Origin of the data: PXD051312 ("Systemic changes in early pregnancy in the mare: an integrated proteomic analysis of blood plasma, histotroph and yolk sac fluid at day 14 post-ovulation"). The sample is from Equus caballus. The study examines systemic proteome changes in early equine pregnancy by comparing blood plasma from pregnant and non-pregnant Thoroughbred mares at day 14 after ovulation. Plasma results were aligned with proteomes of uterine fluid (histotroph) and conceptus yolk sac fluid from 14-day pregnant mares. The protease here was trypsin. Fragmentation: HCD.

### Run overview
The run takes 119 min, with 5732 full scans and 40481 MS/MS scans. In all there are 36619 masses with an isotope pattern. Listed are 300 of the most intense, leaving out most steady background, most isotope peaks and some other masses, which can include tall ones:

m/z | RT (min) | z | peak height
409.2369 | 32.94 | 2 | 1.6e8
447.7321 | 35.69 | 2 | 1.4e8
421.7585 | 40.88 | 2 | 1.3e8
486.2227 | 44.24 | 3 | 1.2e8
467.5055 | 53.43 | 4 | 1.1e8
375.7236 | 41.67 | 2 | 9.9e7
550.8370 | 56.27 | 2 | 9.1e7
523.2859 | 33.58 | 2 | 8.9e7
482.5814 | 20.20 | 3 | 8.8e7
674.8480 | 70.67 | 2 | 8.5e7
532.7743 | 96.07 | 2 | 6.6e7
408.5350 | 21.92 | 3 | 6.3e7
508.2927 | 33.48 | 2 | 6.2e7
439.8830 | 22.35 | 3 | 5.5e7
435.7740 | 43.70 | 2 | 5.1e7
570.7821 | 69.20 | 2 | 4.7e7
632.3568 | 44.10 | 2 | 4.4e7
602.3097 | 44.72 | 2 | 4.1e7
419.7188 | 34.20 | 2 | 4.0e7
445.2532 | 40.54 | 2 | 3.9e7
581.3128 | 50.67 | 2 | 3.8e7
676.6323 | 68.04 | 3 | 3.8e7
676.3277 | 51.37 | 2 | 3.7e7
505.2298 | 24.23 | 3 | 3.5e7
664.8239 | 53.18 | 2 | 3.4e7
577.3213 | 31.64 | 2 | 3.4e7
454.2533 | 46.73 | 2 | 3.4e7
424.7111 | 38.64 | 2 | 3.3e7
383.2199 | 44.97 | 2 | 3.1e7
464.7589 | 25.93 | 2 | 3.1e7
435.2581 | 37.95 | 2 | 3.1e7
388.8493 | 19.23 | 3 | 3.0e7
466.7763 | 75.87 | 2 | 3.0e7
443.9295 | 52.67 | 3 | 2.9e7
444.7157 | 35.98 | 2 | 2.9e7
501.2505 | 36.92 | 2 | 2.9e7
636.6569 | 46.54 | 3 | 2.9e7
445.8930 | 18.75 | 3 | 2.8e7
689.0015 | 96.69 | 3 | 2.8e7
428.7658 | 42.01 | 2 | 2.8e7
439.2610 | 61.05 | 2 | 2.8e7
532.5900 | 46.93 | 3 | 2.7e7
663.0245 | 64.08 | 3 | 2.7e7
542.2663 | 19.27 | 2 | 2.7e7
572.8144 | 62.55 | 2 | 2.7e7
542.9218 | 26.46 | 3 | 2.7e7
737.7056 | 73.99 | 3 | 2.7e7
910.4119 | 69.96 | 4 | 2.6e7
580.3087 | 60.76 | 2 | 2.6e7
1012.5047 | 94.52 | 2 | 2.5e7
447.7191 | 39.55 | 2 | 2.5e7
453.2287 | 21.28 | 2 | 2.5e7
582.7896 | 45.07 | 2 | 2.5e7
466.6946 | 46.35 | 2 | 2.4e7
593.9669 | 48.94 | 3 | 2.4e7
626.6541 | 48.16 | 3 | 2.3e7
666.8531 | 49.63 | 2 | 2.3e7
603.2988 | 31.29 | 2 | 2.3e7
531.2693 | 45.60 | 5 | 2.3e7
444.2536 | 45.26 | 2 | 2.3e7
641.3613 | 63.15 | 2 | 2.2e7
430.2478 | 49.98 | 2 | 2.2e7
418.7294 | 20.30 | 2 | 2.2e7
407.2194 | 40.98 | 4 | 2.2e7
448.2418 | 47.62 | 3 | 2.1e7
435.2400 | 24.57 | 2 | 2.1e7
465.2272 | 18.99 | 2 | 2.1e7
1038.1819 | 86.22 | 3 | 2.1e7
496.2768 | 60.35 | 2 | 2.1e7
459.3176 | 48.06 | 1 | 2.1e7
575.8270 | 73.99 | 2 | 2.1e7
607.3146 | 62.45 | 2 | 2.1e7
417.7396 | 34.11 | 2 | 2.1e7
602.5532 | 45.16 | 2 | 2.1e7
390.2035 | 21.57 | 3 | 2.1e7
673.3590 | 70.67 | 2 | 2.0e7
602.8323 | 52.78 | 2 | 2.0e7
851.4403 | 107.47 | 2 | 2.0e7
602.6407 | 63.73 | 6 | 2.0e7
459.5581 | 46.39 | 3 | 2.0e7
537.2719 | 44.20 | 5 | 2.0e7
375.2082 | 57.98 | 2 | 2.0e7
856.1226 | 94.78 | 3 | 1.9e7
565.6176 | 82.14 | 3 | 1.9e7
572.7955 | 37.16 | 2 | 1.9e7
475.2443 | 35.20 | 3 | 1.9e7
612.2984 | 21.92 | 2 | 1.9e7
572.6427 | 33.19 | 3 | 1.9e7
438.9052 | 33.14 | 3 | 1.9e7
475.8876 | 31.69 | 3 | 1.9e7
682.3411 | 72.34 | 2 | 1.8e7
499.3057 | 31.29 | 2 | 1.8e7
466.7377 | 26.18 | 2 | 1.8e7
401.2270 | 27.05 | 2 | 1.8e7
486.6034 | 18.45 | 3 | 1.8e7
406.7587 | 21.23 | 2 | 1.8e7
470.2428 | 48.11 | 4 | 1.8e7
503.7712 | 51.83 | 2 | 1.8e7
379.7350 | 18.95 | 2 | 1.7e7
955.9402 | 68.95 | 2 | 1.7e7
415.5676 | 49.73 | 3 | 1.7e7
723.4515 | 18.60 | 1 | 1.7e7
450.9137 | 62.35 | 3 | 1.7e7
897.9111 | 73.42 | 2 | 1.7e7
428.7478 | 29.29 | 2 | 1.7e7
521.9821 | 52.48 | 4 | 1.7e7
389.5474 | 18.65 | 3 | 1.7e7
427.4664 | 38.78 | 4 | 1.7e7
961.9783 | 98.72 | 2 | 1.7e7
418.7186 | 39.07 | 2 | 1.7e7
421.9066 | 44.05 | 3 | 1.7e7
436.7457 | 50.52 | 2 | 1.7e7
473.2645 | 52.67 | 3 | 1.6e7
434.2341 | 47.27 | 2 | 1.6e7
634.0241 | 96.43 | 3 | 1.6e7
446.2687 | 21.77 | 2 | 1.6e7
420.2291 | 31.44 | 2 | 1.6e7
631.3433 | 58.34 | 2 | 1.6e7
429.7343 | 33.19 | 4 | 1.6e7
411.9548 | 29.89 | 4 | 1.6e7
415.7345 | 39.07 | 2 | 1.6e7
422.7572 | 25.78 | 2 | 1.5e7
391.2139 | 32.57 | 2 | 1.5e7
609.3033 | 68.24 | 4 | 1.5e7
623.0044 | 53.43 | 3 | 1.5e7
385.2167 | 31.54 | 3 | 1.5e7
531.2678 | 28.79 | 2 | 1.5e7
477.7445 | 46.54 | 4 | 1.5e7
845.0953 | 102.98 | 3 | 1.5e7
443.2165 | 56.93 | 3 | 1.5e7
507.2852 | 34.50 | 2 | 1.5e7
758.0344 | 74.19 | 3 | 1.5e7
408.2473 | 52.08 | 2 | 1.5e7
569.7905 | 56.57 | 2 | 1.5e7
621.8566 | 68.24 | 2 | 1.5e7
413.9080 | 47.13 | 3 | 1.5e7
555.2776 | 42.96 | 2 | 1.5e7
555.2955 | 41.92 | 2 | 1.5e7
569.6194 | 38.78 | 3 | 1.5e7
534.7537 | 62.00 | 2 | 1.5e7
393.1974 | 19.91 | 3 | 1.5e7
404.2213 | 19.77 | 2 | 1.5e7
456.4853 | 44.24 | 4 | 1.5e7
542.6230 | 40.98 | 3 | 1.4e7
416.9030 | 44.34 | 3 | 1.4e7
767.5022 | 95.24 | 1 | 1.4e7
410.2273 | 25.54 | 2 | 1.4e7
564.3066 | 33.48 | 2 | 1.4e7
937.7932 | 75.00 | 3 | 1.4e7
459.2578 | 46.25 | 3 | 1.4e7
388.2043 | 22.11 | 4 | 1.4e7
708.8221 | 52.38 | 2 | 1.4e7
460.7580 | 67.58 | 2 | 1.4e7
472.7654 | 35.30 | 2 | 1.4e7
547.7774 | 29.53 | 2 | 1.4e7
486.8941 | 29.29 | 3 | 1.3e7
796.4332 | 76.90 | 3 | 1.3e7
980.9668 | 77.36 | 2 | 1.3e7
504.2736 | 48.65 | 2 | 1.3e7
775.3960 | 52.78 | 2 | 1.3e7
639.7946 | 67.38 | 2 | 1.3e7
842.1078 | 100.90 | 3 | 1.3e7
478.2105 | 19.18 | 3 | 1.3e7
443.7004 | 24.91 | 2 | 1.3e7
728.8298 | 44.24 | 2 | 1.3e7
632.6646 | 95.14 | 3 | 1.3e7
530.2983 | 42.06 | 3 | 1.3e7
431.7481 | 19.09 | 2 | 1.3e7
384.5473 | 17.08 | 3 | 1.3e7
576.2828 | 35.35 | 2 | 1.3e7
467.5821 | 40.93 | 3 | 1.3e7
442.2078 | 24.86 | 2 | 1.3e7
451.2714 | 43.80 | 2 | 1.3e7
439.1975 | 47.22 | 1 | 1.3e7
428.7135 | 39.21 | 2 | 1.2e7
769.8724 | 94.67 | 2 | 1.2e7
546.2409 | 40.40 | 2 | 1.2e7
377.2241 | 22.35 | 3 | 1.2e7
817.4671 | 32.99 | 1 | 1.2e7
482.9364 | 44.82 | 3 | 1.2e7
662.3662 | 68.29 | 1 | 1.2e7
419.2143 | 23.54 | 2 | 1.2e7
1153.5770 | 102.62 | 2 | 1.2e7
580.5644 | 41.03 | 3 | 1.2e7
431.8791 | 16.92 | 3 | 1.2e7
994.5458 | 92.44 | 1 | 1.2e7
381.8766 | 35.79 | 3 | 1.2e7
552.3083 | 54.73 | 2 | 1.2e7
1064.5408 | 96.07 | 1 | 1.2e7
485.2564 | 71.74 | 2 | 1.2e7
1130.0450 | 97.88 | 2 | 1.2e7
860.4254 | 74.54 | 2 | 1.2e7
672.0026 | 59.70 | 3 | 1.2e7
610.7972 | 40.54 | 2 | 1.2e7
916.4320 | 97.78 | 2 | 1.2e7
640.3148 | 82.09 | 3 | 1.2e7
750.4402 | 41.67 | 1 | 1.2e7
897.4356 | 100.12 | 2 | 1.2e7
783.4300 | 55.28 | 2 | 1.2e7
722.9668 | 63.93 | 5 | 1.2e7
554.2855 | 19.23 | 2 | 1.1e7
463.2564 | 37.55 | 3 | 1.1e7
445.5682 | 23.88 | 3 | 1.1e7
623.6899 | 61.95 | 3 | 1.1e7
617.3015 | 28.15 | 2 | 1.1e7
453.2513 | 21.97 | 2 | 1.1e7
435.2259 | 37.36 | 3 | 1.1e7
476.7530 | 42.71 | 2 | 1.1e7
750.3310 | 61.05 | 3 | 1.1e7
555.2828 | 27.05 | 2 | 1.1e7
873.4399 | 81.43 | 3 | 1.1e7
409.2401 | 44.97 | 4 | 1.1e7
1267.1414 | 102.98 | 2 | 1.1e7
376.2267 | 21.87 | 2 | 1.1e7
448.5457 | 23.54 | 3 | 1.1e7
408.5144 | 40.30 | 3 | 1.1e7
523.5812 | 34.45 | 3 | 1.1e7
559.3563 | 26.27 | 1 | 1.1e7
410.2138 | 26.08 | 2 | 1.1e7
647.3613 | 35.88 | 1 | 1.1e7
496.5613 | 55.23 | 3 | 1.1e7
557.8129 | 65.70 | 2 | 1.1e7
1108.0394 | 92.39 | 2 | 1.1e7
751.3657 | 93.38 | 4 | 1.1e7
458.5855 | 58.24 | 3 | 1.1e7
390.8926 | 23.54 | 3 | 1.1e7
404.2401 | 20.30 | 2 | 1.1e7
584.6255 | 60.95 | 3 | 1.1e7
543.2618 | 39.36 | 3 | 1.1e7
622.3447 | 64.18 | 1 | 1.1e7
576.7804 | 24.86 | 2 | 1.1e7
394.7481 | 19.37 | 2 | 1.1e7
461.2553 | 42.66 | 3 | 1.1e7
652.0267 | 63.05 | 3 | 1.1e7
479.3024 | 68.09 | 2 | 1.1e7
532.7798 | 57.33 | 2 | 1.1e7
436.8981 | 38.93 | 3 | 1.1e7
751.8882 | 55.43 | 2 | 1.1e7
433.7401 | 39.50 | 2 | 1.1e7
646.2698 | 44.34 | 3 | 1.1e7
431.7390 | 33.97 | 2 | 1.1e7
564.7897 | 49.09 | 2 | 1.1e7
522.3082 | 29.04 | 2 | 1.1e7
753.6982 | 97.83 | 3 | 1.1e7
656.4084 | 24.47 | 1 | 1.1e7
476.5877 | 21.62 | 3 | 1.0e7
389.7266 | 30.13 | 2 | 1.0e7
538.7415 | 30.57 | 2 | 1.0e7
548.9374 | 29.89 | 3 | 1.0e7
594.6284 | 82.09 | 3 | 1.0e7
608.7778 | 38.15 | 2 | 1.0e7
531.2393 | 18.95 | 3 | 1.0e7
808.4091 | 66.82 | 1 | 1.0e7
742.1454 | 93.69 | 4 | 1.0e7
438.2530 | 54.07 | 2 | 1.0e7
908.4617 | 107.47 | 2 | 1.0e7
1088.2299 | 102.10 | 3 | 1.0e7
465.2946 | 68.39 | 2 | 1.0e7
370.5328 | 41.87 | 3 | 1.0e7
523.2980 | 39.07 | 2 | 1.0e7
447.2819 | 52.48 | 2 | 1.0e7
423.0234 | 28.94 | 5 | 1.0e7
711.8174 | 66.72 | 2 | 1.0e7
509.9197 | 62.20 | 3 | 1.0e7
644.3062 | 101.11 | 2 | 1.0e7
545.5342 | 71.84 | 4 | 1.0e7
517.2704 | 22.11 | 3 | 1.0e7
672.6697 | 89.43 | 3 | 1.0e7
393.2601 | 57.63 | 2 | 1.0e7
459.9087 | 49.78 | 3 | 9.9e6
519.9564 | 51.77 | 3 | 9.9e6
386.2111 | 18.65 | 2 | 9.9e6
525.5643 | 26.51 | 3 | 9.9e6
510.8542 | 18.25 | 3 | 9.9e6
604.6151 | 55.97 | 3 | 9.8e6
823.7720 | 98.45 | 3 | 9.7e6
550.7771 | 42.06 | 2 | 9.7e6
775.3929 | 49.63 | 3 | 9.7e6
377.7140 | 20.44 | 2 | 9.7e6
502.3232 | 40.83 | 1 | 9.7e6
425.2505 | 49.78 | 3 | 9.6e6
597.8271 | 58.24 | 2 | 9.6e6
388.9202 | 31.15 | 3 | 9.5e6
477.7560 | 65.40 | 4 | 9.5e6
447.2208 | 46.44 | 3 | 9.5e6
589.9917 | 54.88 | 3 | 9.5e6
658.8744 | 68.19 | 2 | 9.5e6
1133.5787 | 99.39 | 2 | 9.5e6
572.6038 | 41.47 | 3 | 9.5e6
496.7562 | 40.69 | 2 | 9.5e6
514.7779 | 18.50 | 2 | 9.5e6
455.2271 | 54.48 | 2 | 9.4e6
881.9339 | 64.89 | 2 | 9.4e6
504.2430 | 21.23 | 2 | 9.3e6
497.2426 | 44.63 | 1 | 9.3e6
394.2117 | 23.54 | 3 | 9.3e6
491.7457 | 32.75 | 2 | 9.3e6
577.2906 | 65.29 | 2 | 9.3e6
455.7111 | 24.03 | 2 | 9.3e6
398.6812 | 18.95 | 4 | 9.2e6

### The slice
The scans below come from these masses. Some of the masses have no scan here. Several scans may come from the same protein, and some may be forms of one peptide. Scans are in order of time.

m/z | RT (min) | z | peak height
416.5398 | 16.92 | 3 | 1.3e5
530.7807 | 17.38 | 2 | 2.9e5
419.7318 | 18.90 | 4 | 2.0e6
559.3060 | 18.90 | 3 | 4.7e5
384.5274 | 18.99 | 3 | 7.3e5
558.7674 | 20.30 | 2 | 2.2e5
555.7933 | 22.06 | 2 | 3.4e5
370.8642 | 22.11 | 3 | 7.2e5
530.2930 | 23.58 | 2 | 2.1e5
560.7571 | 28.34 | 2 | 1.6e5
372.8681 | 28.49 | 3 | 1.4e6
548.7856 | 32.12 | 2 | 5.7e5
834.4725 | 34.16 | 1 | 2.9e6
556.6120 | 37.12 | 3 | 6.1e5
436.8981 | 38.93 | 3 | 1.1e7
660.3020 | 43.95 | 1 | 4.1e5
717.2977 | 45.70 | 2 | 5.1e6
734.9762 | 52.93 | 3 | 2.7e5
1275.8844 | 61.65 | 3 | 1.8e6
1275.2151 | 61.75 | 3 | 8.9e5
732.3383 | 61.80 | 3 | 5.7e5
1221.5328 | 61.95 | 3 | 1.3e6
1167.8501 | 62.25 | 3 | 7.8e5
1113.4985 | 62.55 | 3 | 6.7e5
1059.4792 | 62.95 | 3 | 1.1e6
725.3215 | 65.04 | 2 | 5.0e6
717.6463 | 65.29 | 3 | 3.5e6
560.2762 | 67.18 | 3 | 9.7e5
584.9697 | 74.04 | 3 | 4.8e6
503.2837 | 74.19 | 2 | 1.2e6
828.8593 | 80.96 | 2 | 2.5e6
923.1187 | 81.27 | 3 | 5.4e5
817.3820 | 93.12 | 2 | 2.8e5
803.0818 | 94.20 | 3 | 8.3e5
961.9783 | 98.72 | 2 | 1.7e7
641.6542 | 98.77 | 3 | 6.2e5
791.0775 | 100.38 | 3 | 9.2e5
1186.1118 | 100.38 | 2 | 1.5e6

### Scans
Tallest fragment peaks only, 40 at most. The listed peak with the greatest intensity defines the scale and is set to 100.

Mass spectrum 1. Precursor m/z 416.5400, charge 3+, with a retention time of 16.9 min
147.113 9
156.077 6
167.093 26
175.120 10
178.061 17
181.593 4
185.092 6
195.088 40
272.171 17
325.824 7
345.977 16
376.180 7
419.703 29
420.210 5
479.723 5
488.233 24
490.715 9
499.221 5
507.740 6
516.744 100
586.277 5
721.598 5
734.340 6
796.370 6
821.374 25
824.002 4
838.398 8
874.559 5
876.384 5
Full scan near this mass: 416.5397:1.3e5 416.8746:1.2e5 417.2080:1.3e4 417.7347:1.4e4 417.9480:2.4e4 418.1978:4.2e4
Assignments:
ion	m/z
y1 +R	175.120
y2 +P	272.171
y6	838.398
y6++	419.703
y7++ +H	488.233
y7+++	325.824
y8++ +G	516.744
y5-NH3	734.340
y6-NH3	821.374
y8-H2O++	507.740
b8-H2O++	479.723
GH-CO internal	167.093
GH internal	195.088
Likeliest peptide: SKGHSC(+57.02)YRPR (firm)
Protein: 40S ribosomal protein S6 (RPS6, F6V9Q3)

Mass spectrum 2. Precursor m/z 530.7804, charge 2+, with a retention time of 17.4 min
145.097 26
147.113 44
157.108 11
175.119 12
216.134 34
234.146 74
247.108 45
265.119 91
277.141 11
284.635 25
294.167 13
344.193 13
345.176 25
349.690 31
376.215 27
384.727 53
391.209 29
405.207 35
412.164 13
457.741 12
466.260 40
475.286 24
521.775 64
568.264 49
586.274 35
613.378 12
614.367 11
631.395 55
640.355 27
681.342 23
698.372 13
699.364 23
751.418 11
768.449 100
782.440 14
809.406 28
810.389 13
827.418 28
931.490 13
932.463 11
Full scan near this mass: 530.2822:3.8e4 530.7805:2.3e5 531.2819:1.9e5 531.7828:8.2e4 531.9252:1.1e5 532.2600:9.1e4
Assignments:
ion	m/z
y1 +K	147.113
y2 +S	234.146
y4 +LQ	475.286
y5 +R	631.395
y6 +H	768.449
y6++	384.727
y7++ +Y	466.260
b4	586.274
b5 +L	699.364
b6 +Q	827.418
y2-H2O	216.134
y3-H2O	344.193
y3-NH3	345.176
y5-H2O	613.378
y5-NH3	614.367
y6-NH3	751.418
y6-NH3++	376.215
y7-NH3++	457.741
b3-H2O	412.164
b4-H2O	568.264
b4-H2O++	284.635
b5-H2O	681.342
b6-H2O	809.406
b6-NH3	810.389
b6-H2O++	405.207
a2	265.119
prec-H2O++	521.775
HR internal	294.167
Likeliest peptide: EYHRLQSK (firm)
Protein: Argininosuccinate synthase (ASS1, A0A3Q2HRU5)

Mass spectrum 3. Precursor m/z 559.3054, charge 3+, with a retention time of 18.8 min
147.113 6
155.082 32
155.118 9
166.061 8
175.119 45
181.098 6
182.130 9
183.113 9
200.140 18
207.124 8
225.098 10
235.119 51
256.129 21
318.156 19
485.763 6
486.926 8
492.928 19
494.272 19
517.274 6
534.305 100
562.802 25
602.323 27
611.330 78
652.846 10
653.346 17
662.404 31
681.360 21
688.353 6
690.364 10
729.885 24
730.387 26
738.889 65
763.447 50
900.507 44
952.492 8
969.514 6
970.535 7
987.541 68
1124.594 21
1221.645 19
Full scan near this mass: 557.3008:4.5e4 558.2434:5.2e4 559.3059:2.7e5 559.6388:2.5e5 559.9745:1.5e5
Assignments:
ion	m/z
y1 +R	175.119
y4 +PYV	534.305
y5 +K	662.404
y6 +T	763.447
y7 +H	900.507
y8 +S	987.541
y8++	494.272
y9 +H	1124.594
y9++	562.802
y10 +P	1221.645
y10++	611.330
y12++ +GT	690.364
y13++ +P	738.889
y13+++	492.928
b2 +KA	200.140
y4-NH3	517.274
y8-NH3++	485.763
y10-H2O++	602.323
y11-H2O++	652.846
y11-NH3++	653.346
y12-H2O++	681.360
y13-H2O++	729.885
b2-H2O	182.130
b2-NH3	183.113
PG internal	155.082
PH-CO internal	207.124
HS internal	225.098
PH internal	235.119
PGT internal	256.129
PHSHTK internal	688.353
y13-H2O++ M+1	730.387
Likeliest peptide: KAPGTPHSHTKPYVR (firm)
Protein: Ribosomal protein L18 (RPL18, A0A5F5Q4U9)

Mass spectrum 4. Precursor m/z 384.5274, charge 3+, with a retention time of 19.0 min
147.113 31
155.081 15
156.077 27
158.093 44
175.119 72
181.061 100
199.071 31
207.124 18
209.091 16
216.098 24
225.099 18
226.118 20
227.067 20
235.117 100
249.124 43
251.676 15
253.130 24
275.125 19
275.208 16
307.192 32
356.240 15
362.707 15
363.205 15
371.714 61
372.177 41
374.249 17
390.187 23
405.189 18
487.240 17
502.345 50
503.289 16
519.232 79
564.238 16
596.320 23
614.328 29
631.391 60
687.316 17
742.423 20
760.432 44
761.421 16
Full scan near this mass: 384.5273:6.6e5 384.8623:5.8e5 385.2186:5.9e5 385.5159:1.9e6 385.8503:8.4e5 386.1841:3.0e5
Assignments:
ion	m/z
y1 +K	147.113
y2 +K	275.208
y4 +AR	502.345
y4++	251.676
y5 +E	631.391
y6 +E	760.432
y5-H2O++	307.192
y6-H2O	742.423
y6-H2O++	371.714
b2-H2O	227.067
ARK internal	356.240
Likeliest peptide: EDFEEARKK (firm)
Protein: Argininosuccinate synthase (ASS1, A0A3Q2HRU5)

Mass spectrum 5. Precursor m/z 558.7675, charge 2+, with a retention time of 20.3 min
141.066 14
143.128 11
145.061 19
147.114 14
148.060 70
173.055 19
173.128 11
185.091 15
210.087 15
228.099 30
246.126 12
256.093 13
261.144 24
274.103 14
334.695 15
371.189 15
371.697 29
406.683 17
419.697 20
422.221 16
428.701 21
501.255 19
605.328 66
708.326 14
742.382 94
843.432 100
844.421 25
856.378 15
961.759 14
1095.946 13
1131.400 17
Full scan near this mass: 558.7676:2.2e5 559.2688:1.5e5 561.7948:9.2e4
Assignments:
ion	m/z
y1 +E	148.060
y2 +L	261.144
y5 +RTS	605.328
y6 +H	742.382
y6++	371.697
y7 +T	843.432
y7++	422.221
y9++ +GT	501.255
b2 +DG	173.055
b3 +T	274.103
b8	856.378
b8++	428.701
b3-H2O	256.093
b8-H2O++	419.697
a2	145.061
Likeliest peptide: DGTTHRTSLE (firm)
Protein: Argininosuccinate synthase (ASS1, A0A3Q2HRU5)

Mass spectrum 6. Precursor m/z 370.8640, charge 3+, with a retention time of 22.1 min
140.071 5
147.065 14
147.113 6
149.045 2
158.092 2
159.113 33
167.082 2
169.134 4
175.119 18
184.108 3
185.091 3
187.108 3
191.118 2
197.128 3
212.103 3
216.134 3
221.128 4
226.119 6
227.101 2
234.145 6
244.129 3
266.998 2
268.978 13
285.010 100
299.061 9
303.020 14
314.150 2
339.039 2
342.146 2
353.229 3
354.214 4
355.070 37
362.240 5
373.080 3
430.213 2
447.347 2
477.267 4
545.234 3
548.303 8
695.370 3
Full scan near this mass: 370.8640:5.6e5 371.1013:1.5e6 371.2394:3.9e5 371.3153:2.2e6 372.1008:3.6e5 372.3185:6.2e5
Assignments:
ion	m/z
y1 +K	147.113
y2 +S	234.145
y3 +K	362.240
y4 +D	477.267
y5 +A	548.303
y6 +F	695.370
b2 +SV	187.108
y2-H2O	216.134
a2	159.113
Likeliest peptide: SVQTFADKSK (firm)
Protein: F-actin-capping protein subunit beta (CAPZB, A0A9L0S1R2)

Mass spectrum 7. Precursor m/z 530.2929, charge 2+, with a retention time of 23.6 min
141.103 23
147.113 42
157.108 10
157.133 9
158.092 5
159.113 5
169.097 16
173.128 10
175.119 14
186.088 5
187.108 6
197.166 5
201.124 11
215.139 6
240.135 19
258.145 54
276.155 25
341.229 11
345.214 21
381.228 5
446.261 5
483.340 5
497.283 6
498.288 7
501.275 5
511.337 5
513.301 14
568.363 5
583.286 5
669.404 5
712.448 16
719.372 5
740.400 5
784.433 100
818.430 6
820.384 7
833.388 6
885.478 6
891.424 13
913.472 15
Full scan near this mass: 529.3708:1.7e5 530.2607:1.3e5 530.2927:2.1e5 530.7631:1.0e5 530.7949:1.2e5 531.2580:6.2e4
Assignments:
ion	m/z
y1 +K	147.113
y2 +E	276.155
b3 +AIR	341.229
b5 +GI	511.337
b6 +G	568.363
b7 +T	669.404
b8 +D	784.433
b9 +E	913.472
y2-H2O	258.145
b4-NH3	381.228
a2	157.133
a5	483.340
a9	885.478
Likeliest peptide: AIRGIGTDEK (firm)
Protein: Annexin (ANXA3, A0A9L0RNG0)

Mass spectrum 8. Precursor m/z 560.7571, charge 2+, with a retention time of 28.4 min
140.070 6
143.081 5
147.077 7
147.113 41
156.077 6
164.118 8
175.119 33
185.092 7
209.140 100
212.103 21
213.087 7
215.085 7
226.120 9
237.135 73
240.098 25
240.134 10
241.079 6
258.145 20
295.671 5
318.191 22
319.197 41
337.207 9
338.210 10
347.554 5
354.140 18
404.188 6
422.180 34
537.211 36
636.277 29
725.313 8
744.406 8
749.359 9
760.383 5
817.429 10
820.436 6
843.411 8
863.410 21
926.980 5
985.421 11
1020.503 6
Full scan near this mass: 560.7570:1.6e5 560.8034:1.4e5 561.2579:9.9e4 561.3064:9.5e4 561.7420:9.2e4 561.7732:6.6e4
Assignments:
ion	m/z
y1 +R	175.119
y3 +C(+57.02)S	422.180
y4 +D	537.211
y5 +V	636.277
y6 +L	749.359
y7 +N	863.410
b2-H2O	240.098
b2-NH3	241.079
b3-H2O	354.140
Likeliest peptide: EQNLVDC(+57.02)SR (firm)
Protein: Cathepsin V (CTSV, F7BPX8)

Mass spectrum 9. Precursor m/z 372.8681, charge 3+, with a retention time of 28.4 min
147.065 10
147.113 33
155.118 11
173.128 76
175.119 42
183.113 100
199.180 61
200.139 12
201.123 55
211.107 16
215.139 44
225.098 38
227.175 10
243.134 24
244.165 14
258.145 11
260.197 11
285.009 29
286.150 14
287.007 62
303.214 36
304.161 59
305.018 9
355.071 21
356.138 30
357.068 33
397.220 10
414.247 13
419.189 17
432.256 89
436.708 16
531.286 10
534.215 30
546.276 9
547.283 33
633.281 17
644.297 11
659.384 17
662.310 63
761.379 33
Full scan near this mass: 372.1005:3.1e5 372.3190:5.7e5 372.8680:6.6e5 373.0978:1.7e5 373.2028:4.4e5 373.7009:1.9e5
Assignments:
ion	m/z
y1 +K	147.113
y2 +R	303.214
y3 +E	432.256
y4 +D	547.283
y5 +D	662.310
y6 +V	761.379
b2 +LI	227.175
y3-H2O	414.247
y5-H2O	644.297
y7-H2O++	436.708
a2	199.180
Likeliest peptide: LIEVDDERK (firm)
Protein: 40S ribosomal protein S6 (RPS6, F6V9Q3)

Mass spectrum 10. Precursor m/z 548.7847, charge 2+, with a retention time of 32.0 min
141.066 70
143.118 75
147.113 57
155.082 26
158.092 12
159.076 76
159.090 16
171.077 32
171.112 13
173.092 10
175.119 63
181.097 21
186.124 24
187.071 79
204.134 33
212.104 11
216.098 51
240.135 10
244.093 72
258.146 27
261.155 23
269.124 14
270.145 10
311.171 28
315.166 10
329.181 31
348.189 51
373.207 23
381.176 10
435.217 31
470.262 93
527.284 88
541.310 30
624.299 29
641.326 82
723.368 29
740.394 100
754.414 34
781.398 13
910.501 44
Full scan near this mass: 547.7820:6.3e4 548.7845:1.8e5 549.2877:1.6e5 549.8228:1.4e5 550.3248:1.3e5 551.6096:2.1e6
Assignments:
ion	m/z
y1 +K	147.113
y3 +PE	373.207
y4 +P	470.262
y5 +G	527.284
y6 +N	641.326
y7 +V	740.394
y9 +GI	910.501
b2 +GE	187.071
b3 +G	244.093
y2-H2O	258.146
y6-NH3	624.299
y7-NH3	723.368
a2	159.076
a3	216.098
GI-CO internal	143.118
GP internal	155.082
GI internal	171.112
NGP internal	269.124
GPPE internal	381.176
Likeliest peptide: GEGIVNGPPEK (firm)
Protein: StAR-related lipid transfer protein 5 (STARD5, F6Y093)

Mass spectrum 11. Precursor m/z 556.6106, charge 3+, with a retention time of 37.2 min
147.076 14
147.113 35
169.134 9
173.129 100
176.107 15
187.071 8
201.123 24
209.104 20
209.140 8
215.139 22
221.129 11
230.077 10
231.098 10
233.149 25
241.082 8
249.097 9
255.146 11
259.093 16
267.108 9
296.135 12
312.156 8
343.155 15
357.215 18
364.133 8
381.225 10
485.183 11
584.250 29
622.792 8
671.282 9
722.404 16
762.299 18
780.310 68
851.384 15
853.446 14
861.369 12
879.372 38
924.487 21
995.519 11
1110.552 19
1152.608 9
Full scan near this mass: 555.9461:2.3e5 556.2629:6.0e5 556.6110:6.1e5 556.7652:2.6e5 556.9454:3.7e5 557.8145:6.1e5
Assignments:
ion	m/z
y1 +K	147.113
y3 +PH	381.225
y6 +NAR	722.404
y7 +M	853.446
y8 +A	924.487
y9 +A	995.519
y10 +D	1110.552
b2 +TV	201.123
b3-H2O	312.156
a2	173.129
Likeliest peptide: TVEEVDAAMNARPHK (firm)
Protein: Heterogeneous nuclear ribonucleoprotein A1 (HNRNPA1, F6YZ44)

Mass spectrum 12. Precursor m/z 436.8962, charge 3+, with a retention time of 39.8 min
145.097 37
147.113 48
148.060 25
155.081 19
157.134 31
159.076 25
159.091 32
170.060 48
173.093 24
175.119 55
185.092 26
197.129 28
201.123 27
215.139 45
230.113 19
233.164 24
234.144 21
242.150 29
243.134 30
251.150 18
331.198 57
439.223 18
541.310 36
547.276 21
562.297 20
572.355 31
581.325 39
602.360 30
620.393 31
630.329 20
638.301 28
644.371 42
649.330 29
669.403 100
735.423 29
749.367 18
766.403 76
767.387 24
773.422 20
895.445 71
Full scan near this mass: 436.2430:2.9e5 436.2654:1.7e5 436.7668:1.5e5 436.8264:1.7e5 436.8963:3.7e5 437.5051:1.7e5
Assignments:
ion	m/z
y1 +K	147.113
y4 +MFR	581.325
y6 +GQ	766.403
y7 +E	895.445
b2 +AT	173.093
b3 +G	230.113
y7-H2O++	439.223
b2-H2O	155.081
a2	145.097
GAL internal	242.150
Likeliest peptide: ATGALEGQMFRK (good)
Protein: Cathepsin L (CTSL, F7BZ41)

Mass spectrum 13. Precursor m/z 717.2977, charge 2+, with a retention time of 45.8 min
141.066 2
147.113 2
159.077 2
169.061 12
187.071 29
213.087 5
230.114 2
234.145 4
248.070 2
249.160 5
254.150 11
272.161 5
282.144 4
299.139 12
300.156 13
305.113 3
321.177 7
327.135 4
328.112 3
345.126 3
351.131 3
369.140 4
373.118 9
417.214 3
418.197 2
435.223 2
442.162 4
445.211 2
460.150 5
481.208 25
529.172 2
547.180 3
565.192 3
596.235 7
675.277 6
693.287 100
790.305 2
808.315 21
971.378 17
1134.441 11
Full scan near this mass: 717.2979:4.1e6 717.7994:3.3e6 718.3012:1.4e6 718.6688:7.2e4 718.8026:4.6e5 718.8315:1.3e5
Assignments:
ion	m/z
y1 +K	147.113
y2 +S	234.145
y3 +S	321.177
y4 +C(+57.02)	481.208
y5 +D	596.235
y6 +P	693.287
y7 +D	808.315
y8 +Y	971.378
y9 +Y	1134.441
b2 +EG	187.071
b3 +I	300.156
y6-H2O	675.277
y7-H2O	790.305
b2-H2O	169.061
b3-H2O	282.144
b4-H2O	445.211
a2	159.077
a3	272.161
DP internal	213.087
C(+57.02)S internal	248.070
YY-CO internal	299.139
YY internal	327.135
DPD internal	328.112
PDC(+57.02) internal	373.118
YYD internal	442.162
PDC(+57.02)S internal	460.150
PDC(+57.02)SS internal	547.180
Likeliest peptide: EGIYYDPDC(+57.02)SSK (firm)
Protein: Cathepsin L (CTSL, F7BZ41)

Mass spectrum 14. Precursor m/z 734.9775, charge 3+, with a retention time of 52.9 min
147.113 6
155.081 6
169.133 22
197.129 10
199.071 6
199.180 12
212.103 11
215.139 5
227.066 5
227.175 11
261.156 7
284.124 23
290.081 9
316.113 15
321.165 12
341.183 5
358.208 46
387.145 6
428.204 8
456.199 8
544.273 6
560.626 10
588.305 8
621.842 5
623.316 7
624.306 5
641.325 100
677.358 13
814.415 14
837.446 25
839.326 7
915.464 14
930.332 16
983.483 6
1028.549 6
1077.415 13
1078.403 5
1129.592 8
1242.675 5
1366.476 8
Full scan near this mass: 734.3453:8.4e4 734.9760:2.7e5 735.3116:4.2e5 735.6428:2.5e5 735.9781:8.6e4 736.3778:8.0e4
Assignments:
ion	m/z
y1 +K	147.113
y2 +N	261.156
y3 +P	358.208
y5 +GE	544.273
y6 +P	641.325
y6++	321.165
y8 +PV	837.446
b4	456.199
b8	930.332
b11 +FC(+57.02)E	1366.476
y3-NH3	341.183
y6-H2O	623.316
a4	428.204
PG internal	155.081
PV-CO internal	169.133
PV internal	197.129
PN internal	212.103
PGE internal	284.124
C(+57.02)E internal	290.081
Likeliest peptide: GFNHPC(+57.02)GC(+57.02)FC(+57.02)EPVPGEPNK (firm)
Protein: StAR-related lipid transfer protein 5 (STARD5, F6Y093)

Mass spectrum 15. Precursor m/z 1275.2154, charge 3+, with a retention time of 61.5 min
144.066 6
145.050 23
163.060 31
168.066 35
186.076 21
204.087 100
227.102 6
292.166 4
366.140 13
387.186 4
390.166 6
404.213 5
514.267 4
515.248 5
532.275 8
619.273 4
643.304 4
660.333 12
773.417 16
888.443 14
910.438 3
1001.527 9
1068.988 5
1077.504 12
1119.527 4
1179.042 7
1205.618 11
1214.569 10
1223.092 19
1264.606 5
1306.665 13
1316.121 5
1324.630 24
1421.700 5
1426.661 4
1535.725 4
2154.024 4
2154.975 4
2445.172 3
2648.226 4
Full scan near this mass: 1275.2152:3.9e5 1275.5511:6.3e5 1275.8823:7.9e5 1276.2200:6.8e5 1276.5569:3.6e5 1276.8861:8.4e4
Assignments:
ion	m/z
y3 +QEK	404.213
y4 +Q	532.275
y5 +Q	660.333
y6 +I	773.417
y7 +D	888.443
y8 +L	1001.527
y10 +GF	1205.618
y11 +T	1306.665
y12 +D	1421.700
y13 +N	1535.725
y19++	1077.504
b2 +YK	292.166
b8	910.438
y3-NH3	387.186
y4-H2O	514.267
y4-NH3	515.248
y5-NH3	643.304
y19-NH3++	1068.988
ox HexNAc fragment	144.066
ox HexNAc-2H2O	168.066
ox HexNAc-H2O	186.076
ox HexNAc	204.087
ox HexHexNAc	366.140
Y0++	1223.092
Y1++	1324.630
Y0	2445.172
Y1	2648.226
PE internal	227.102
PEY internal	390.166
PEYSAA internal	619.273
Likeliest peptide: YKPEYSAAN(+1378.48)DTGFLDIQQQEK (good)
Protein: Cathepsin L (CTSL, F7BZ41)

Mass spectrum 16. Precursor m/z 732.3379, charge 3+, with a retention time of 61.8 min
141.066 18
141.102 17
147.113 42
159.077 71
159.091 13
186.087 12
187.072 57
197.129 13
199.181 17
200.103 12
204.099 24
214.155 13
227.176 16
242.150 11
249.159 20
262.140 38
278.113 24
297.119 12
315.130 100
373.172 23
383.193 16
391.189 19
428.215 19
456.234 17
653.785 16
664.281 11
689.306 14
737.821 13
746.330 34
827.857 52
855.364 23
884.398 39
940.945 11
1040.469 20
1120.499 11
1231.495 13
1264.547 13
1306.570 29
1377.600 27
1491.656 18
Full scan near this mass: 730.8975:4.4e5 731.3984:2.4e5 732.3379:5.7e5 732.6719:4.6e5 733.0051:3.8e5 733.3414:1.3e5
Assignments:
ion	m/z
y1 +K	147.113
y2 +D	262.140
y3 +E	391.189
y6 +GTD	664.281
y9 +NRW	1120.499
y11 +GE	1306.570
y11++	653.785
y12 +A	1377.600
y12++	689.306
y13 +N	1491.656
y13++	746.330
y14++ +Y	827.857
y15++ +L	884.398
y16++ +I	940.945
b2 +DA	187.072
b3 +Q	315.130
b4 +I	428.215
y3-H2O	373.172
y13-NH3++	737.821
b3-H2O	297.119
a2	159.077
NA internal	186.087
IL-CO internal	199.181
AQ internal	200.103
QI-CO internal	214.155
IL internal	227.176
QI internal	242.150
YN internal	278.113
imm. W	159.091
Likeliest peptide: DAQILYNAGENRWGTDEDK (firm)
Protein: Annexin (ANXA3, A0A9L0RNG0)

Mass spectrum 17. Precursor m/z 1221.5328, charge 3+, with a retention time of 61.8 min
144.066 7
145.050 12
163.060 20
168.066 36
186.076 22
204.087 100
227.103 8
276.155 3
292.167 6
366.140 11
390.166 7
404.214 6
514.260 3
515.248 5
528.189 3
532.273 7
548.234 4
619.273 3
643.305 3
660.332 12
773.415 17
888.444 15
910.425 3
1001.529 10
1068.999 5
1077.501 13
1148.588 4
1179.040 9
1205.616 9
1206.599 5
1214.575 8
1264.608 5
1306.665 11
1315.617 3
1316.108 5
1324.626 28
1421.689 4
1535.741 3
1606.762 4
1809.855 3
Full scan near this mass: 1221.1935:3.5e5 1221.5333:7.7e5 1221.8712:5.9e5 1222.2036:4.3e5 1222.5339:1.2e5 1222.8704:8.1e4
Assignments: nothing assigned
Likeliest peptide: unknown

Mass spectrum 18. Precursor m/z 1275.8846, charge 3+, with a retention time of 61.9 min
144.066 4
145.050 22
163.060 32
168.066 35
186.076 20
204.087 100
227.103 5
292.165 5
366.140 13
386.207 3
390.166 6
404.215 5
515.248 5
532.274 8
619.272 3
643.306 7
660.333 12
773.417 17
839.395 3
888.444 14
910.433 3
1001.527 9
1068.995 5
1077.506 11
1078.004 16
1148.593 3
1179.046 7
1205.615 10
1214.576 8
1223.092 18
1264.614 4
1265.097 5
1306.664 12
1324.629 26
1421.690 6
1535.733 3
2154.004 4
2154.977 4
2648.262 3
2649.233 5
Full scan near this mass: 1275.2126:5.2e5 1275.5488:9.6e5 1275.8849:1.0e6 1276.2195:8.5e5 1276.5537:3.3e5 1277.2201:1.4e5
Assignments:
ion	m/z
y3 +QEK	404.215
y4 +Q	532.274
y5 +Q	660.333
y6 +I	773.417
y7 +D	888.444
y8 +L	1001.527
y9 +F	1148.593
y10 +G	1205.615
y11 +T	1306.664
y12 +D	1421.690
y13 +N	1535.733
y19	2154.004
y19++	1077.506
b2 +YK	292.165
b7	839.395
b8 +A	910.433
y3-H2O	386.207
y4-NH3	515.248
y5-NH3	643.306
y19-NH3++	1068.995
ox HexNAc fragment	144.066
ox HexNAc-2H2O	168.066
ox HexNAc-H2O	186.076
ox HexNAc	204.087
ox HexHexNAc	366.140
Y0++	1223.092
Y1++	1324.629
Y1	2648.262
PE internal	227.103
PEY internal	390.166
PEYSAA internal	619.272
y19++ M+1	1078.004
Likeliest peptide: YKPEYSAAN(+1378.48)DTGFLDIQQQEK picked at isotope +2 (good)
Protein: Cathepsin L (CTSL, F7BZ41)

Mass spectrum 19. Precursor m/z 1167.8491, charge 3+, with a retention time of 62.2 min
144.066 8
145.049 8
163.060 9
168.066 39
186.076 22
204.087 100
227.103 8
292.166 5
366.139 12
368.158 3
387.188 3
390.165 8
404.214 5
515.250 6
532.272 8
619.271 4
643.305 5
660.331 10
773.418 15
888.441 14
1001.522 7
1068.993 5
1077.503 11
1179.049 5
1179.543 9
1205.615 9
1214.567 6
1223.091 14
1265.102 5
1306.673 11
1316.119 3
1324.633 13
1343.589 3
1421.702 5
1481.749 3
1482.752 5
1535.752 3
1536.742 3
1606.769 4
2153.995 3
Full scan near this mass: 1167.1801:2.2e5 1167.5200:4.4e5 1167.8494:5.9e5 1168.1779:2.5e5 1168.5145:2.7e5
Assignments: nothing assigned
Likeliest peptide: not identified

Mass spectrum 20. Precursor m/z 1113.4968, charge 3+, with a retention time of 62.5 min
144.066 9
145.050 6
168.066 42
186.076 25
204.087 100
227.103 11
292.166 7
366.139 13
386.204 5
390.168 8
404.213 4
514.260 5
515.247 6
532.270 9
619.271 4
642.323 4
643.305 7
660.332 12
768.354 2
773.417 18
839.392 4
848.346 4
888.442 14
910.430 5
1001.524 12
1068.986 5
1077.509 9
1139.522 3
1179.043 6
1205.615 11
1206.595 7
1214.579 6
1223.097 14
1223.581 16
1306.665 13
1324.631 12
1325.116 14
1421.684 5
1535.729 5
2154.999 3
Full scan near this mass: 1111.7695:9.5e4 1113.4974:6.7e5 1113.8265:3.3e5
Assignments:
ion	m/z
y3 +QEK	404.213
y4 +Q	532.270
y5 +Q	660.332
y6 +I	773.417
y7 +D	888.442
y8 +L	1001.524
y10 +GF	1205.615
y11 +T	1306.665
y12 +D	1421.684
y13 +N	1535.729
y19++	1077.509
b2 +YK	292.166
b6	768.354
b7 +A	839.392
b8 +A	910.430
y3-H2O	386.204
y4-H2O	514.260
y4-NH3	515.247
y5-H2O	642.323
y5-NH3	643.305
y19-NH3++	1068.986
ox HexNAc fragment	144.066
ox HexNAc-2H2O	168.066
ox HexNAc-H2O	186.076
ox HexNAc	204.087
ox HexHexNAc	366.139
Y0++	1223.097
Y1++	1324.631
PE internal	227.103
PEY internal	390.168
PEYSAA internal	619.271
Likeliest peptide: YKPEYSAAN(+892.32)DTGFLDIQQQEK picked at isotope +1 (good)
Protein: Cathepsin L (CTSL, F7BZ41)

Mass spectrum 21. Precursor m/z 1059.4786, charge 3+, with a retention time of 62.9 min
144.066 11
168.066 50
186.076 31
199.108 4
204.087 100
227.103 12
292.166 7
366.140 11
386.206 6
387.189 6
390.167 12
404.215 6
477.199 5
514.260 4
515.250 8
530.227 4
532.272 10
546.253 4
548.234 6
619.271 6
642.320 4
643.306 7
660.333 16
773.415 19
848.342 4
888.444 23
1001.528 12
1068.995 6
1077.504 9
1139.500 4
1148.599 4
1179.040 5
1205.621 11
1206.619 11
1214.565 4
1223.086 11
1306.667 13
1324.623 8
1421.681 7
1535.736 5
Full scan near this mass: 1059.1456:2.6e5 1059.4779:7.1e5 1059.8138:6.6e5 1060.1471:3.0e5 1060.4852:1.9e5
Assignments:
ion	m/z
y3 +QEK	404.215
y4 +Q	532.272
y5 +Q	660.333
y6 +I	773.415
y7 +D	888.444
y8 +L	1001.528
y9 +F	1148.599
y10 +G	1205.621
y11 +T	1306.667
y12 +D	1421.681
y13 +N	1535.736
y19++	1077.504
b2 +YK	292.166
b10	1139.500
y3-H2O	386.206
y3-NH3	387.189
y4-H2O	514.260
y4-NH3	515.250
y5-H2O	642.320
y5-NH3	643.306
y19-NH3++	1068.995
ox HexNAc fragment	144.066
ox HexNAc-2H2O	168.066
ox HexNAc-H2O	186.076
ox HexNAc	204.087
ox HexHexNAc	366.140
Y0++	1223.086
Y1++	1324.623
PE-CO internal	199.108
PE internal	227.103
PEY internal	390.167
PEYS internal	477.199
PEYSA internal	548.234
PEYSAA internal	619.271
y10 M+1	1206.619
Likeliest peptide: YKPEYSAAN(+730.26)DTGFLDIQQQEK picked at isotope +1 (good)
Protein: Cathepsin L (CTSL, F7BZ41)

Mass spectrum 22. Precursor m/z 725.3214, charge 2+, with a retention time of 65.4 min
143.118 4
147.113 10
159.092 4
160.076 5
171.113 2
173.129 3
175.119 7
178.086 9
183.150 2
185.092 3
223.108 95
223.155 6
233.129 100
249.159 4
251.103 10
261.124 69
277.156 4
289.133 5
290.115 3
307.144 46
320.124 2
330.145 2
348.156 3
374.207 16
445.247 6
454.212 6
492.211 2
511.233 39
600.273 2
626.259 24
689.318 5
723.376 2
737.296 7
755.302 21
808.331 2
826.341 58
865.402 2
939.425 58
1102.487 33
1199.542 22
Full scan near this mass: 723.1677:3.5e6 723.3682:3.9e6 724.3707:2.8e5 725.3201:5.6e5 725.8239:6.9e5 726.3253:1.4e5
Assignments:
ion	m/z
y1 +K	147.113
y2 +C(+57.02)	307.144
y3 +F	454.212
y4 +G	511.233
y5 +D	626.259
y6 +E	755.302
y7 +A	826.341
y9 +YL	1102.487
y10 +P	1199.542
y10++	600.273
b2 +SY	251.103
b3 +P	348.156
y2-H2O	289.133
y2-NH3	290.115
y6-H2O	737.296
y7-H2O	808.331
b3-H2O	330.145
a2	223.108
YP-CO internal	233.129
YL-CO internal	249.159
YP internal	261.124
YL internal	277.156
DGF internal	320.124
PYL internal	374.207
PYLA internal	445.247
PYLAED internal	689.318
Likeliest peptide: SYPYLAEDGFC(+57.02)K (firm)
Protein: Cathepsin L (CTSL, F7BZ41)

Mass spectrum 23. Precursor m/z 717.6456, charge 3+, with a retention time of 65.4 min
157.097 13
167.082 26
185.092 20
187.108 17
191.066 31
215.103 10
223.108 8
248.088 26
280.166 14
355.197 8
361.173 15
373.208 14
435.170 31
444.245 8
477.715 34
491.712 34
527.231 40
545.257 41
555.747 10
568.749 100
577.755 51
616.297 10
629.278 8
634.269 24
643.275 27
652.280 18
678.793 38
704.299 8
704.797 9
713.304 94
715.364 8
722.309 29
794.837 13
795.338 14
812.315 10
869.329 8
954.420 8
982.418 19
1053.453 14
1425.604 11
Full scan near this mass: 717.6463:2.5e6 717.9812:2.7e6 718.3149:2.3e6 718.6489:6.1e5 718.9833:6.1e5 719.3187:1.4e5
Assignments:
ion	m/z
y2 +GD	191.066
y3 +G	248.088
y4 +L	361.173
y6 +PS	545.257
b5	652.280
b6 +C(+57.02)	812.315
b7 +G	869.329
b7++	435.170
b8 +I	982.418
b8++	491.712
b9 +A	1053.453
b9++	527.231
b10++ +T	577.755
b11++ +M	643.275
b12++ +A	678.793
b13++ +S	722.309
b5-H2O	634.269
b10-H2O++	568.749
b13-H2O	1425.604
b13-H2O++	713.304
b14-H2O++	794.837
a8	954.420
PS-CO internal	157.097
PS-H2O internal	167.082
PS internal	185.092
PSLG internal	355.197
b14-H2O++ M+1	795.338
Likeliest peptide: DRENHC(+57.02)GIATMASYPSLGGD (firm)
Protein: Cathepsin L (CTSL, F7BZ41)

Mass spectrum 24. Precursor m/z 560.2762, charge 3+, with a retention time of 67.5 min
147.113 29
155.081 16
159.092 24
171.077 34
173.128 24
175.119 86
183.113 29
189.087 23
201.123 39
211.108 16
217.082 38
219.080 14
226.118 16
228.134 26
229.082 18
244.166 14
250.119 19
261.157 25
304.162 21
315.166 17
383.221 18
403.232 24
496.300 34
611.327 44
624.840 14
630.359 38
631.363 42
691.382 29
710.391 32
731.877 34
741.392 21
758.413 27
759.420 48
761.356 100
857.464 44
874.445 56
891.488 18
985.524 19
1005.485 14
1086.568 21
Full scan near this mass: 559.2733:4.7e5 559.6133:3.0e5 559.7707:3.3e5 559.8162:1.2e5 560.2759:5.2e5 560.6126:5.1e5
Assignments:
ion	m/z
y1 +R	175.119
y4 +LHA	496.300
y5 +D	611.327
y6 +V	710.391
y7 +F	857.464
y8 +Q	985.524
y9 +T	1086.568
y12++ +VNY	731.877
b2 +TD	217.082
a2	189.087
Likeliest peptide: TDVNYTQFVDLHAR (firm)
Protein: Glutathione peroxidase (GPX4, A0A9L0SR25)

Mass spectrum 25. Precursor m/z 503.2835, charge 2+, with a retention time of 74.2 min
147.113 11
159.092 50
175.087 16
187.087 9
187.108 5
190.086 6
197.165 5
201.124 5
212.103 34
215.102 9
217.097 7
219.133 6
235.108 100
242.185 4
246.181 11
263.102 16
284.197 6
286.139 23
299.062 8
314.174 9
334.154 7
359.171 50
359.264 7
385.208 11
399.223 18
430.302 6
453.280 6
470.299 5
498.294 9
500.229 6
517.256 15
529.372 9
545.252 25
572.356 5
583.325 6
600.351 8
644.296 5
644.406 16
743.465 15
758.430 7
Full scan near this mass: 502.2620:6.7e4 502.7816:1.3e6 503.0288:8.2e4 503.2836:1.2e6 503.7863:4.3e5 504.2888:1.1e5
Assignments:
ion	m/z
y1 +K	147.113
y2 +V	246.181
y3 +L	359.264
y4 +A	430.302
y5 +V	529.372
y7 +VD	743.465
b2 +DF	263.102
a2	235.108
VAL internal	284.197
DVA internal	286.139
VDV internal	314.174
VDVA internal	385.208
DVAL internal	399.223
Likeliest peptide: DFVDVALVK (firm)
Protein: StAR-related lipid transfer protein 5 (STARD5, F6Y093)

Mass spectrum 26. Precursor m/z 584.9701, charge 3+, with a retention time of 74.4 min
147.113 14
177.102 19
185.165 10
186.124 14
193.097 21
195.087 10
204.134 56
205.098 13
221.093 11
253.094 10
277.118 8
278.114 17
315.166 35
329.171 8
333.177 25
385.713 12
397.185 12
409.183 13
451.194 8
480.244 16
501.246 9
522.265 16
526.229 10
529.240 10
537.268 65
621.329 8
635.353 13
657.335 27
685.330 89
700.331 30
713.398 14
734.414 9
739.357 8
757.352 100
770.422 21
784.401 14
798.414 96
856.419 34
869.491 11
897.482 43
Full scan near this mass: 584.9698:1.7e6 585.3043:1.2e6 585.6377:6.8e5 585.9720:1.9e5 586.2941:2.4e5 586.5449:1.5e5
Assignments:
ion	m/z
y1 +K	147.113
y2 +G	204.134
y3 +E	333.177
y4 +F	480.244
y5 +G	537.268
y6 +Y	700.331
y7 +G	757.352
y8 +V	856.419
b4	529.240
b6 +GV	685.330
b7 +L	798.414
b8 +V	897.482
y2-H2O	186.124
y3-H2O	315.166
a4	501.246
a6	657.335
a7	770.422
a8	869.491
GF-CO internal	177.102
GY-CO internal	193.097
HG internal	195.087
GF internal	205.098
GY internal	221.093
DH internal	253.094
FE internal	277.118
GYG internal	278.114
DHGV internal	409.183
Likeliest peptide: YLDHGVLVVGYGFEGK (firm)
Protein: Cathepsin L (CTSL, F7BZ41)

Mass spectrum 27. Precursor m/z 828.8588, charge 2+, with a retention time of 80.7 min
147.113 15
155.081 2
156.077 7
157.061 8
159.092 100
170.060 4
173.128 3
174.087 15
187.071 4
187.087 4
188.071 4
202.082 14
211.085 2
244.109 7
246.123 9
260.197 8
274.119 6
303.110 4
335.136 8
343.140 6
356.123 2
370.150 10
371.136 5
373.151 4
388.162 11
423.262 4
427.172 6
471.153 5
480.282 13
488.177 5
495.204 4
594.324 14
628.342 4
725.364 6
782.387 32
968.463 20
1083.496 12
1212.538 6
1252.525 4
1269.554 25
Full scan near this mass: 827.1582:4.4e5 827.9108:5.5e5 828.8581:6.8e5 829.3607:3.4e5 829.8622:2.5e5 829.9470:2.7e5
Assignments:
ion	m/z
y1 +K	147.113
y2 +I	260.197
y3 +Y	423.262
y4 +G	480.282
y5 +N	594.324
y6 +M	725.364
y7 +G	782.387
y8 +W	968.463
y9 +D	1083.496
y10 +E	1212.538
y11 +G	1269.554
b2 +NS	202.082
b3 +W	388.162
y11-NH3	1252.525
b3-H2O	370.150
b3-NH3	371.136
b4-H2O	427.172
a2	174.087
GE internal	187.071
WG internal	244.109
SW-CO internal	246.123
SW internal	274.119
GMN internal	303.110
NGY internal	335.136
WGE internal	373.151
WGED internal	488.177
imm. W	159.092
Likeliest peptide: NSWGEDWGMNGYIK (firm)
Protein: Cathepsin L (CTSL, F7BZ41)

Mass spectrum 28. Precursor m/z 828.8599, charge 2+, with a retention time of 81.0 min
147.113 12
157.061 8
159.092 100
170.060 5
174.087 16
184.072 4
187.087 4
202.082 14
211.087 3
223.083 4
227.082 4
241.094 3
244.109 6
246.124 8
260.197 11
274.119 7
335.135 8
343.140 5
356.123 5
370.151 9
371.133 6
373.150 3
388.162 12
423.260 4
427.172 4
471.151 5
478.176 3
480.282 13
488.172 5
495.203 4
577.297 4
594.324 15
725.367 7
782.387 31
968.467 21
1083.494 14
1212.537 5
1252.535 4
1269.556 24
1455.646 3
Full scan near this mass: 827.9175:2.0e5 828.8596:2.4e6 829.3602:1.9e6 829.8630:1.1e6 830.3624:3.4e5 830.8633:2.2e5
Same precursor as scan 27 and at about the same time. The peaks in common include that scan's y4, y5, y6, y7, y8, y9, y10 and y11.
Assignments:
ion	m/z
y1 +K	147.113
y2 +I	260.197
y3 +Y	423.260
y4 +G	480.282
y5 +N	594.324
y6 +M	725.367
y7 +G	782.387
y8 +W	968.467
y9 +D	1083.494
y10 +E	1212.537
y11 +G	1269.556
y12 +W	1455.646
b2 +NS	202.082
b3 +W	388.162
y5-NH3	577.297
y11-NH3	1252.535
b2-H2O	184.072
b3-H2O	370.151
b3-NH3	371.133
b4-H2O	427.172
a2	174.087
WG internal	244.109
SW-CO internal	246.124
SW internal	274.119
NGY internal	335.135
WGE internal	373.150
imm. W	159.092
Likeliest peptide: NSWGEDWGMNGYIK (firm)
Protein: Cathepsin L (CTSL, F7BZ41)

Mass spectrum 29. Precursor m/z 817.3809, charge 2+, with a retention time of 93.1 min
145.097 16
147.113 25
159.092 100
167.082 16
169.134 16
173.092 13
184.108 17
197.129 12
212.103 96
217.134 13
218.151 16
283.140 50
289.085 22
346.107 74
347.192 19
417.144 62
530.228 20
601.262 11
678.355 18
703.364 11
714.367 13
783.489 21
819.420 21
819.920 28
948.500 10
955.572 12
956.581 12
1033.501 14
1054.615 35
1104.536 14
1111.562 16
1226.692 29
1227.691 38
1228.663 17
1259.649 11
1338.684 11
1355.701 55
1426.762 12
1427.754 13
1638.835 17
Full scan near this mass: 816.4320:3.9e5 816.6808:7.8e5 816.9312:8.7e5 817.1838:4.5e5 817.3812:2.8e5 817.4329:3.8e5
Assignments:
ion	m/z
y1 +K	147.113
y3 +AE	347.192
y7	703.364
y10 +AQM	1033.501
y11 +A	1104.536
b2 +(+42.01)-MD	289.085
b3 +G	346.107
b4 +A	417.144
b5 +L	530.228
b6 +A	601.262
Likeliest peptide: (+42.01)-MDGALAAQMGEAVAEK (firm)
Protein: StAR-related lipid transfer protein 5 (STARD5, F6Y093)

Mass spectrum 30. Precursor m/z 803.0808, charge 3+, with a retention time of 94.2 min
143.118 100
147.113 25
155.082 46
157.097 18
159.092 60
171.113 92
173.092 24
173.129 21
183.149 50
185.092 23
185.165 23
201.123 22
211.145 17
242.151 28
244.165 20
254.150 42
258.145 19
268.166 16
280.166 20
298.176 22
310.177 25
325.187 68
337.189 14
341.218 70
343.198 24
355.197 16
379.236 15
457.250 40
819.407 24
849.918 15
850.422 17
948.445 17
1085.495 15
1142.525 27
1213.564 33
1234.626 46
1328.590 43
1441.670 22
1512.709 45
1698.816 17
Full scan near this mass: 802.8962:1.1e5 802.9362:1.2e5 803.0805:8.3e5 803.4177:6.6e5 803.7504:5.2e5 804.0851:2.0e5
Assignments:
ion	m/z
y1 +K	147.113
y2 +Y	310.177
y3 +F	457.250
y6 +SFQ	819.407
y7 +E	948.445
y8 +H	1085.495
y9 +G	1142.525
y10 +A	1213.564
y11 +D	1328.590
y12 +I	1441.670
y13 +A	1512.709
y15 +SV	1698.816
y15++	849.918
b2 +AV	171.113
b3 +A	242.151
b4 +T	343.198
b4-H2O	325.187
a2	143.118
GP internal	155.082
VG internal	157.097
AT internal	173.092
TV-CO internal	173.129
PI-CO internal	183.149
TV internal	201.123
PI internal	211.145
VGP internal	254.150
TVG internal	258.145
GPI internal	268.166
PIS-H2O internal	280.166
PIS internal	298.176
TVGP internal	355.197
y15++ M+1	850.422
Likeliest peptide: AVATVGPISVAIDAGHESFQFYK (firm)
Protein: Cathepsin V (CTSV, F7BPX8)

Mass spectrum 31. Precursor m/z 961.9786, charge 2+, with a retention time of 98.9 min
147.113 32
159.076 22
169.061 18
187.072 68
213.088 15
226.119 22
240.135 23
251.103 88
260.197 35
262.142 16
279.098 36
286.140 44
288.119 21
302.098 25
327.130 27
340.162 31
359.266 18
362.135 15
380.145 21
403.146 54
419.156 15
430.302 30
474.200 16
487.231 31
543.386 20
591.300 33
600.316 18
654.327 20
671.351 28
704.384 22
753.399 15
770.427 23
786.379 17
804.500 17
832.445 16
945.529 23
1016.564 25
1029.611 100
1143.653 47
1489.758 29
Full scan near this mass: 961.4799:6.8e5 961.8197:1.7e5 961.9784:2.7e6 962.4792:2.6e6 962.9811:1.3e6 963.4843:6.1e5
Assignments:
ion	m/z
y1 +K	147.113
y2 +D	262.142
y5 +SEL	591.300
y6 +I	704.384
y7 +Q	832.445
y8 +L	945.529
y9 +A	1016.564
y13	1489.758
b2 +EG	187.072
b3 +V	286.140
b2-H2O	169.061
a2	159.076
PDN internal	327.130
FPDN internal	474.200
Likeliest peptide: EGVFPDNFALQISELDK picked at isotope +1 (firm)
Protein: CD2 associated protein (CD2AP, A0A3Q2IEX7)

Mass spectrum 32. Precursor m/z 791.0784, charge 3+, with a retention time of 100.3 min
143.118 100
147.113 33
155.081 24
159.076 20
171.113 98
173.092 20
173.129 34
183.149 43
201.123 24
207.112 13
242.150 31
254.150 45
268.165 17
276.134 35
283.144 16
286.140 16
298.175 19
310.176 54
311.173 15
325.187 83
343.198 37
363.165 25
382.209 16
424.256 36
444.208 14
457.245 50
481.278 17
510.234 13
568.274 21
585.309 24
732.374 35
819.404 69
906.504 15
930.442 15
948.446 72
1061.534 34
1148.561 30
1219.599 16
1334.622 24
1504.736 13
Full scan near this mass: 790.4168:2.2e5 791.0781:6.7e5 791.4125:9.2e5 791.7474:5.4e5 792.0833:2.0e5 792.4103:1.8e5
Assignments:
ion	m/z
y1 +K	147.113
y2 +Y	310.176
y3 +F	457.245
y4 +Q	585.309
y5 +F	732.374
y6 +S	819.404
y7 +E	948.446
y8 +L	1061.534
y9 +S	1148.561
y10 +A	1219.599
y11 +D	1334.622
y13 +GI	1504.736
b2 +AV	171.113
b3 +A	242.150
b4 +T	343.198
y4-NH3	568.274
y7-H2O	930.442
b4-H2O	325.187
b5-H2O	424.256
b6-H2O	481.278
b11-H2O	906.504
a2	143.118
GP internal	155.081
SA internal	159.076
AT internal	173.092
TV-CO internal	173.129
TV internal	201.123
VGP internal	254.150
GPI internal	268.165
FQ internal	276.134
GID internal	286.140
PIS internal	298.175
SFQ internal	363.165
SFQF internal	510.234
Likeliest peptide: AVATVGPISAGIDASLESFQFYK (firm)
Protein: Cathepsin L (CTSL, F7BZ41)

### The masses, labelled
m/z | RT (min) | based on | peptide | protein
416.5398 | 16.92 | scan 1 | SKGHSC(+57.02)YRPR | RPS6
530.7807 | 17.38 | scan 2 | EYHRLQSK | ASS1
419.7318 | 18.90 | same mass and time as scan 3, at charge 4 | KAPGTPHSHTKPYVR | RPL18
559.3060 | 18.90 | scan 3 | KAPGTPHSHTKPYVR | RPL18
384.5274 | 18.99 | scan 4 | EDFEEARKK | ASS1
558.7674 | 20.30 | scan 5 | DGTTHRTSLE | ASS1
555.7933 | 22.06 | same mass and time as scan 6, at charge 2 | SVQTFADKSK | CAPZB
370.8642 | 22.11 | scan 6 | SVQTFADKSK | CAPZB
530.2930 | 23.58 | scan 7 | AIRGIGTDEK | ANXA3
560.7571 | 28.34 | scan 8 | EQNLVDC(+57.02)SR | CTSV
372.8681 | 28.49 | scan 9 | LIEVDDERK | RPS6
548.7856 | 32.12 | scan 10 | GEGIVNGPPEK | STARD5
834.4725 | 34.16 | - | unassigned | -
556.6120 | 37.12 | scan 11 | TVEEVDAAMNARPHK | HNRNPA1
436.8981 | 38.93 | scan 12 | ATGALEGQMFRK | CTSL
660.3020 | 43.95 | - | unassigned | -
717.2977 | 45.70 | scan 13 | EGIYYDPDC(+57.02)SSK | CTSL
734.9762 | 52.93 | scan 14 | GFNHPC(+57.02)GC(+57.02)FC(+57.02)EPVPGEPNK | STARD5
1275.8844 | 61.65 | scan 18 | YKPEYSAAN(+1378.48)DTGFLDIQQQEK picked at isotope +2 | CTSL
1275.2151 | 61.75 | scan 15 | YKPEYSAAN(+1378.48)DTGFLDIQQQEK | CTSL
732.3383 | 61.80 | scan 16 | DAQILYNAGENRWGTDEDK | ANXA3
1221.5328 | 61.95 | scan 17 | unassigned | -
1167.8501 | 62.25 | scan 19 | unassigned | -
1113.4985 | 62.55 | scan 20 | YKPEYSAAN(+892.32)DTGFLDIQQQEK picked at isotope +1 | CTSL
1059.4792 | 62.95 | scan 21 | YKPEYSAAN(+730.26)DTGFLDIQQQEK picked at isotope +1 | CTSL
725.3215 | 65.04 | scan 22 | SYPYLAEDGFC(+57.02)K | CTSL
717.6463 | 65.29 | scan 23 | DRENHC(+57.02)GIATMASYPSLGGD | CTSL
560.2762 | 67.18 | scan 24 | TDVNYTQFVDLHAR | GPX4
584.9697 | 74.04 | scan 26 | YLDHGVLVVGYGFEGK | CTSL
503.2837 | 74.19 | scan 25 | DFVDVALVK | STARD5
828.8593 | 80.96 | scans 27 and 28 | NSWGEDWGMNGYIK | CTSL
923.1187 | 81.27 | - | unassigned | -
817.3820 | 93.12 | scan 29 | (+42.01)-MDGALAAQMGEAVAEK | STARD5
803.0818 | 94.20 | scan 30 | AVATVGPISVAIDAGHESFQFYK | CTSV
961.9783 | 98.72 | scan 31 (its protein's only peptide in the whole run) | EGVFPDNFALQISELDK picked at isotope +1 | CD2AP (rests on one peptide)
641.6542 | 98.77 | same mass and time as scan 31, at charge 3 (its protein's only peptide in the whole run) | EGVFPDNFALQISELDK picked at isotope +1 | CD2AP (rests on one peptide)
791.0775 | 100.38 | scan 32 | AVATVGPISAGIDASLESFQFYK | CTSL
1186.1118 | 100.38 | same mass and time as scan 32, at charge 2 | AVATVGPISAGIDASLESFQFYK | CTSL

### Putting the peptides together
- Scans 1 and 9: 2 peptides of 40S ribosomal protein S6 (RPS6, F6V9Q3). These scans cover residues 15-23 and 80-89 of its 251 residues.
- Scans 2, 4 and 5: 3 peptides of Argininosuccinate synthase (ASS1, A0A3Q2HRU5). These scans cover residues 120-128, 318-327 and 479-486 of its 490 residues.
- Scans 7 and 16: 2 peptides of Annexin (ANXA3, A0A9L0RNG0). These scans cover residues 30-39 and 178-196 of its 333 residues.
- Scans 8 and 30: 2 peptides of Cathepsin V (CTSV, F7BPX8). These scans cover residues 163-171 and 239-261 of its 334 residues.
- Scans 10, 14, 25 and 29: 4 peptides of StAR-related lipid transfer protein 5 (STARD5, F6Y093). These scans cover residues 1-16, 53-63, 115-123 and 151-169 of its 212 residues.
- Scans 12, 13, 15, 18, 20, 21, 22, 23, 26, 27, 28 and 32: 8 peptides of Cathepsin L (CTSL, F7BZ41). These scans cover residues 143-154, 201-233, 238-288, 299-312 and 316-335 of its 339 residues.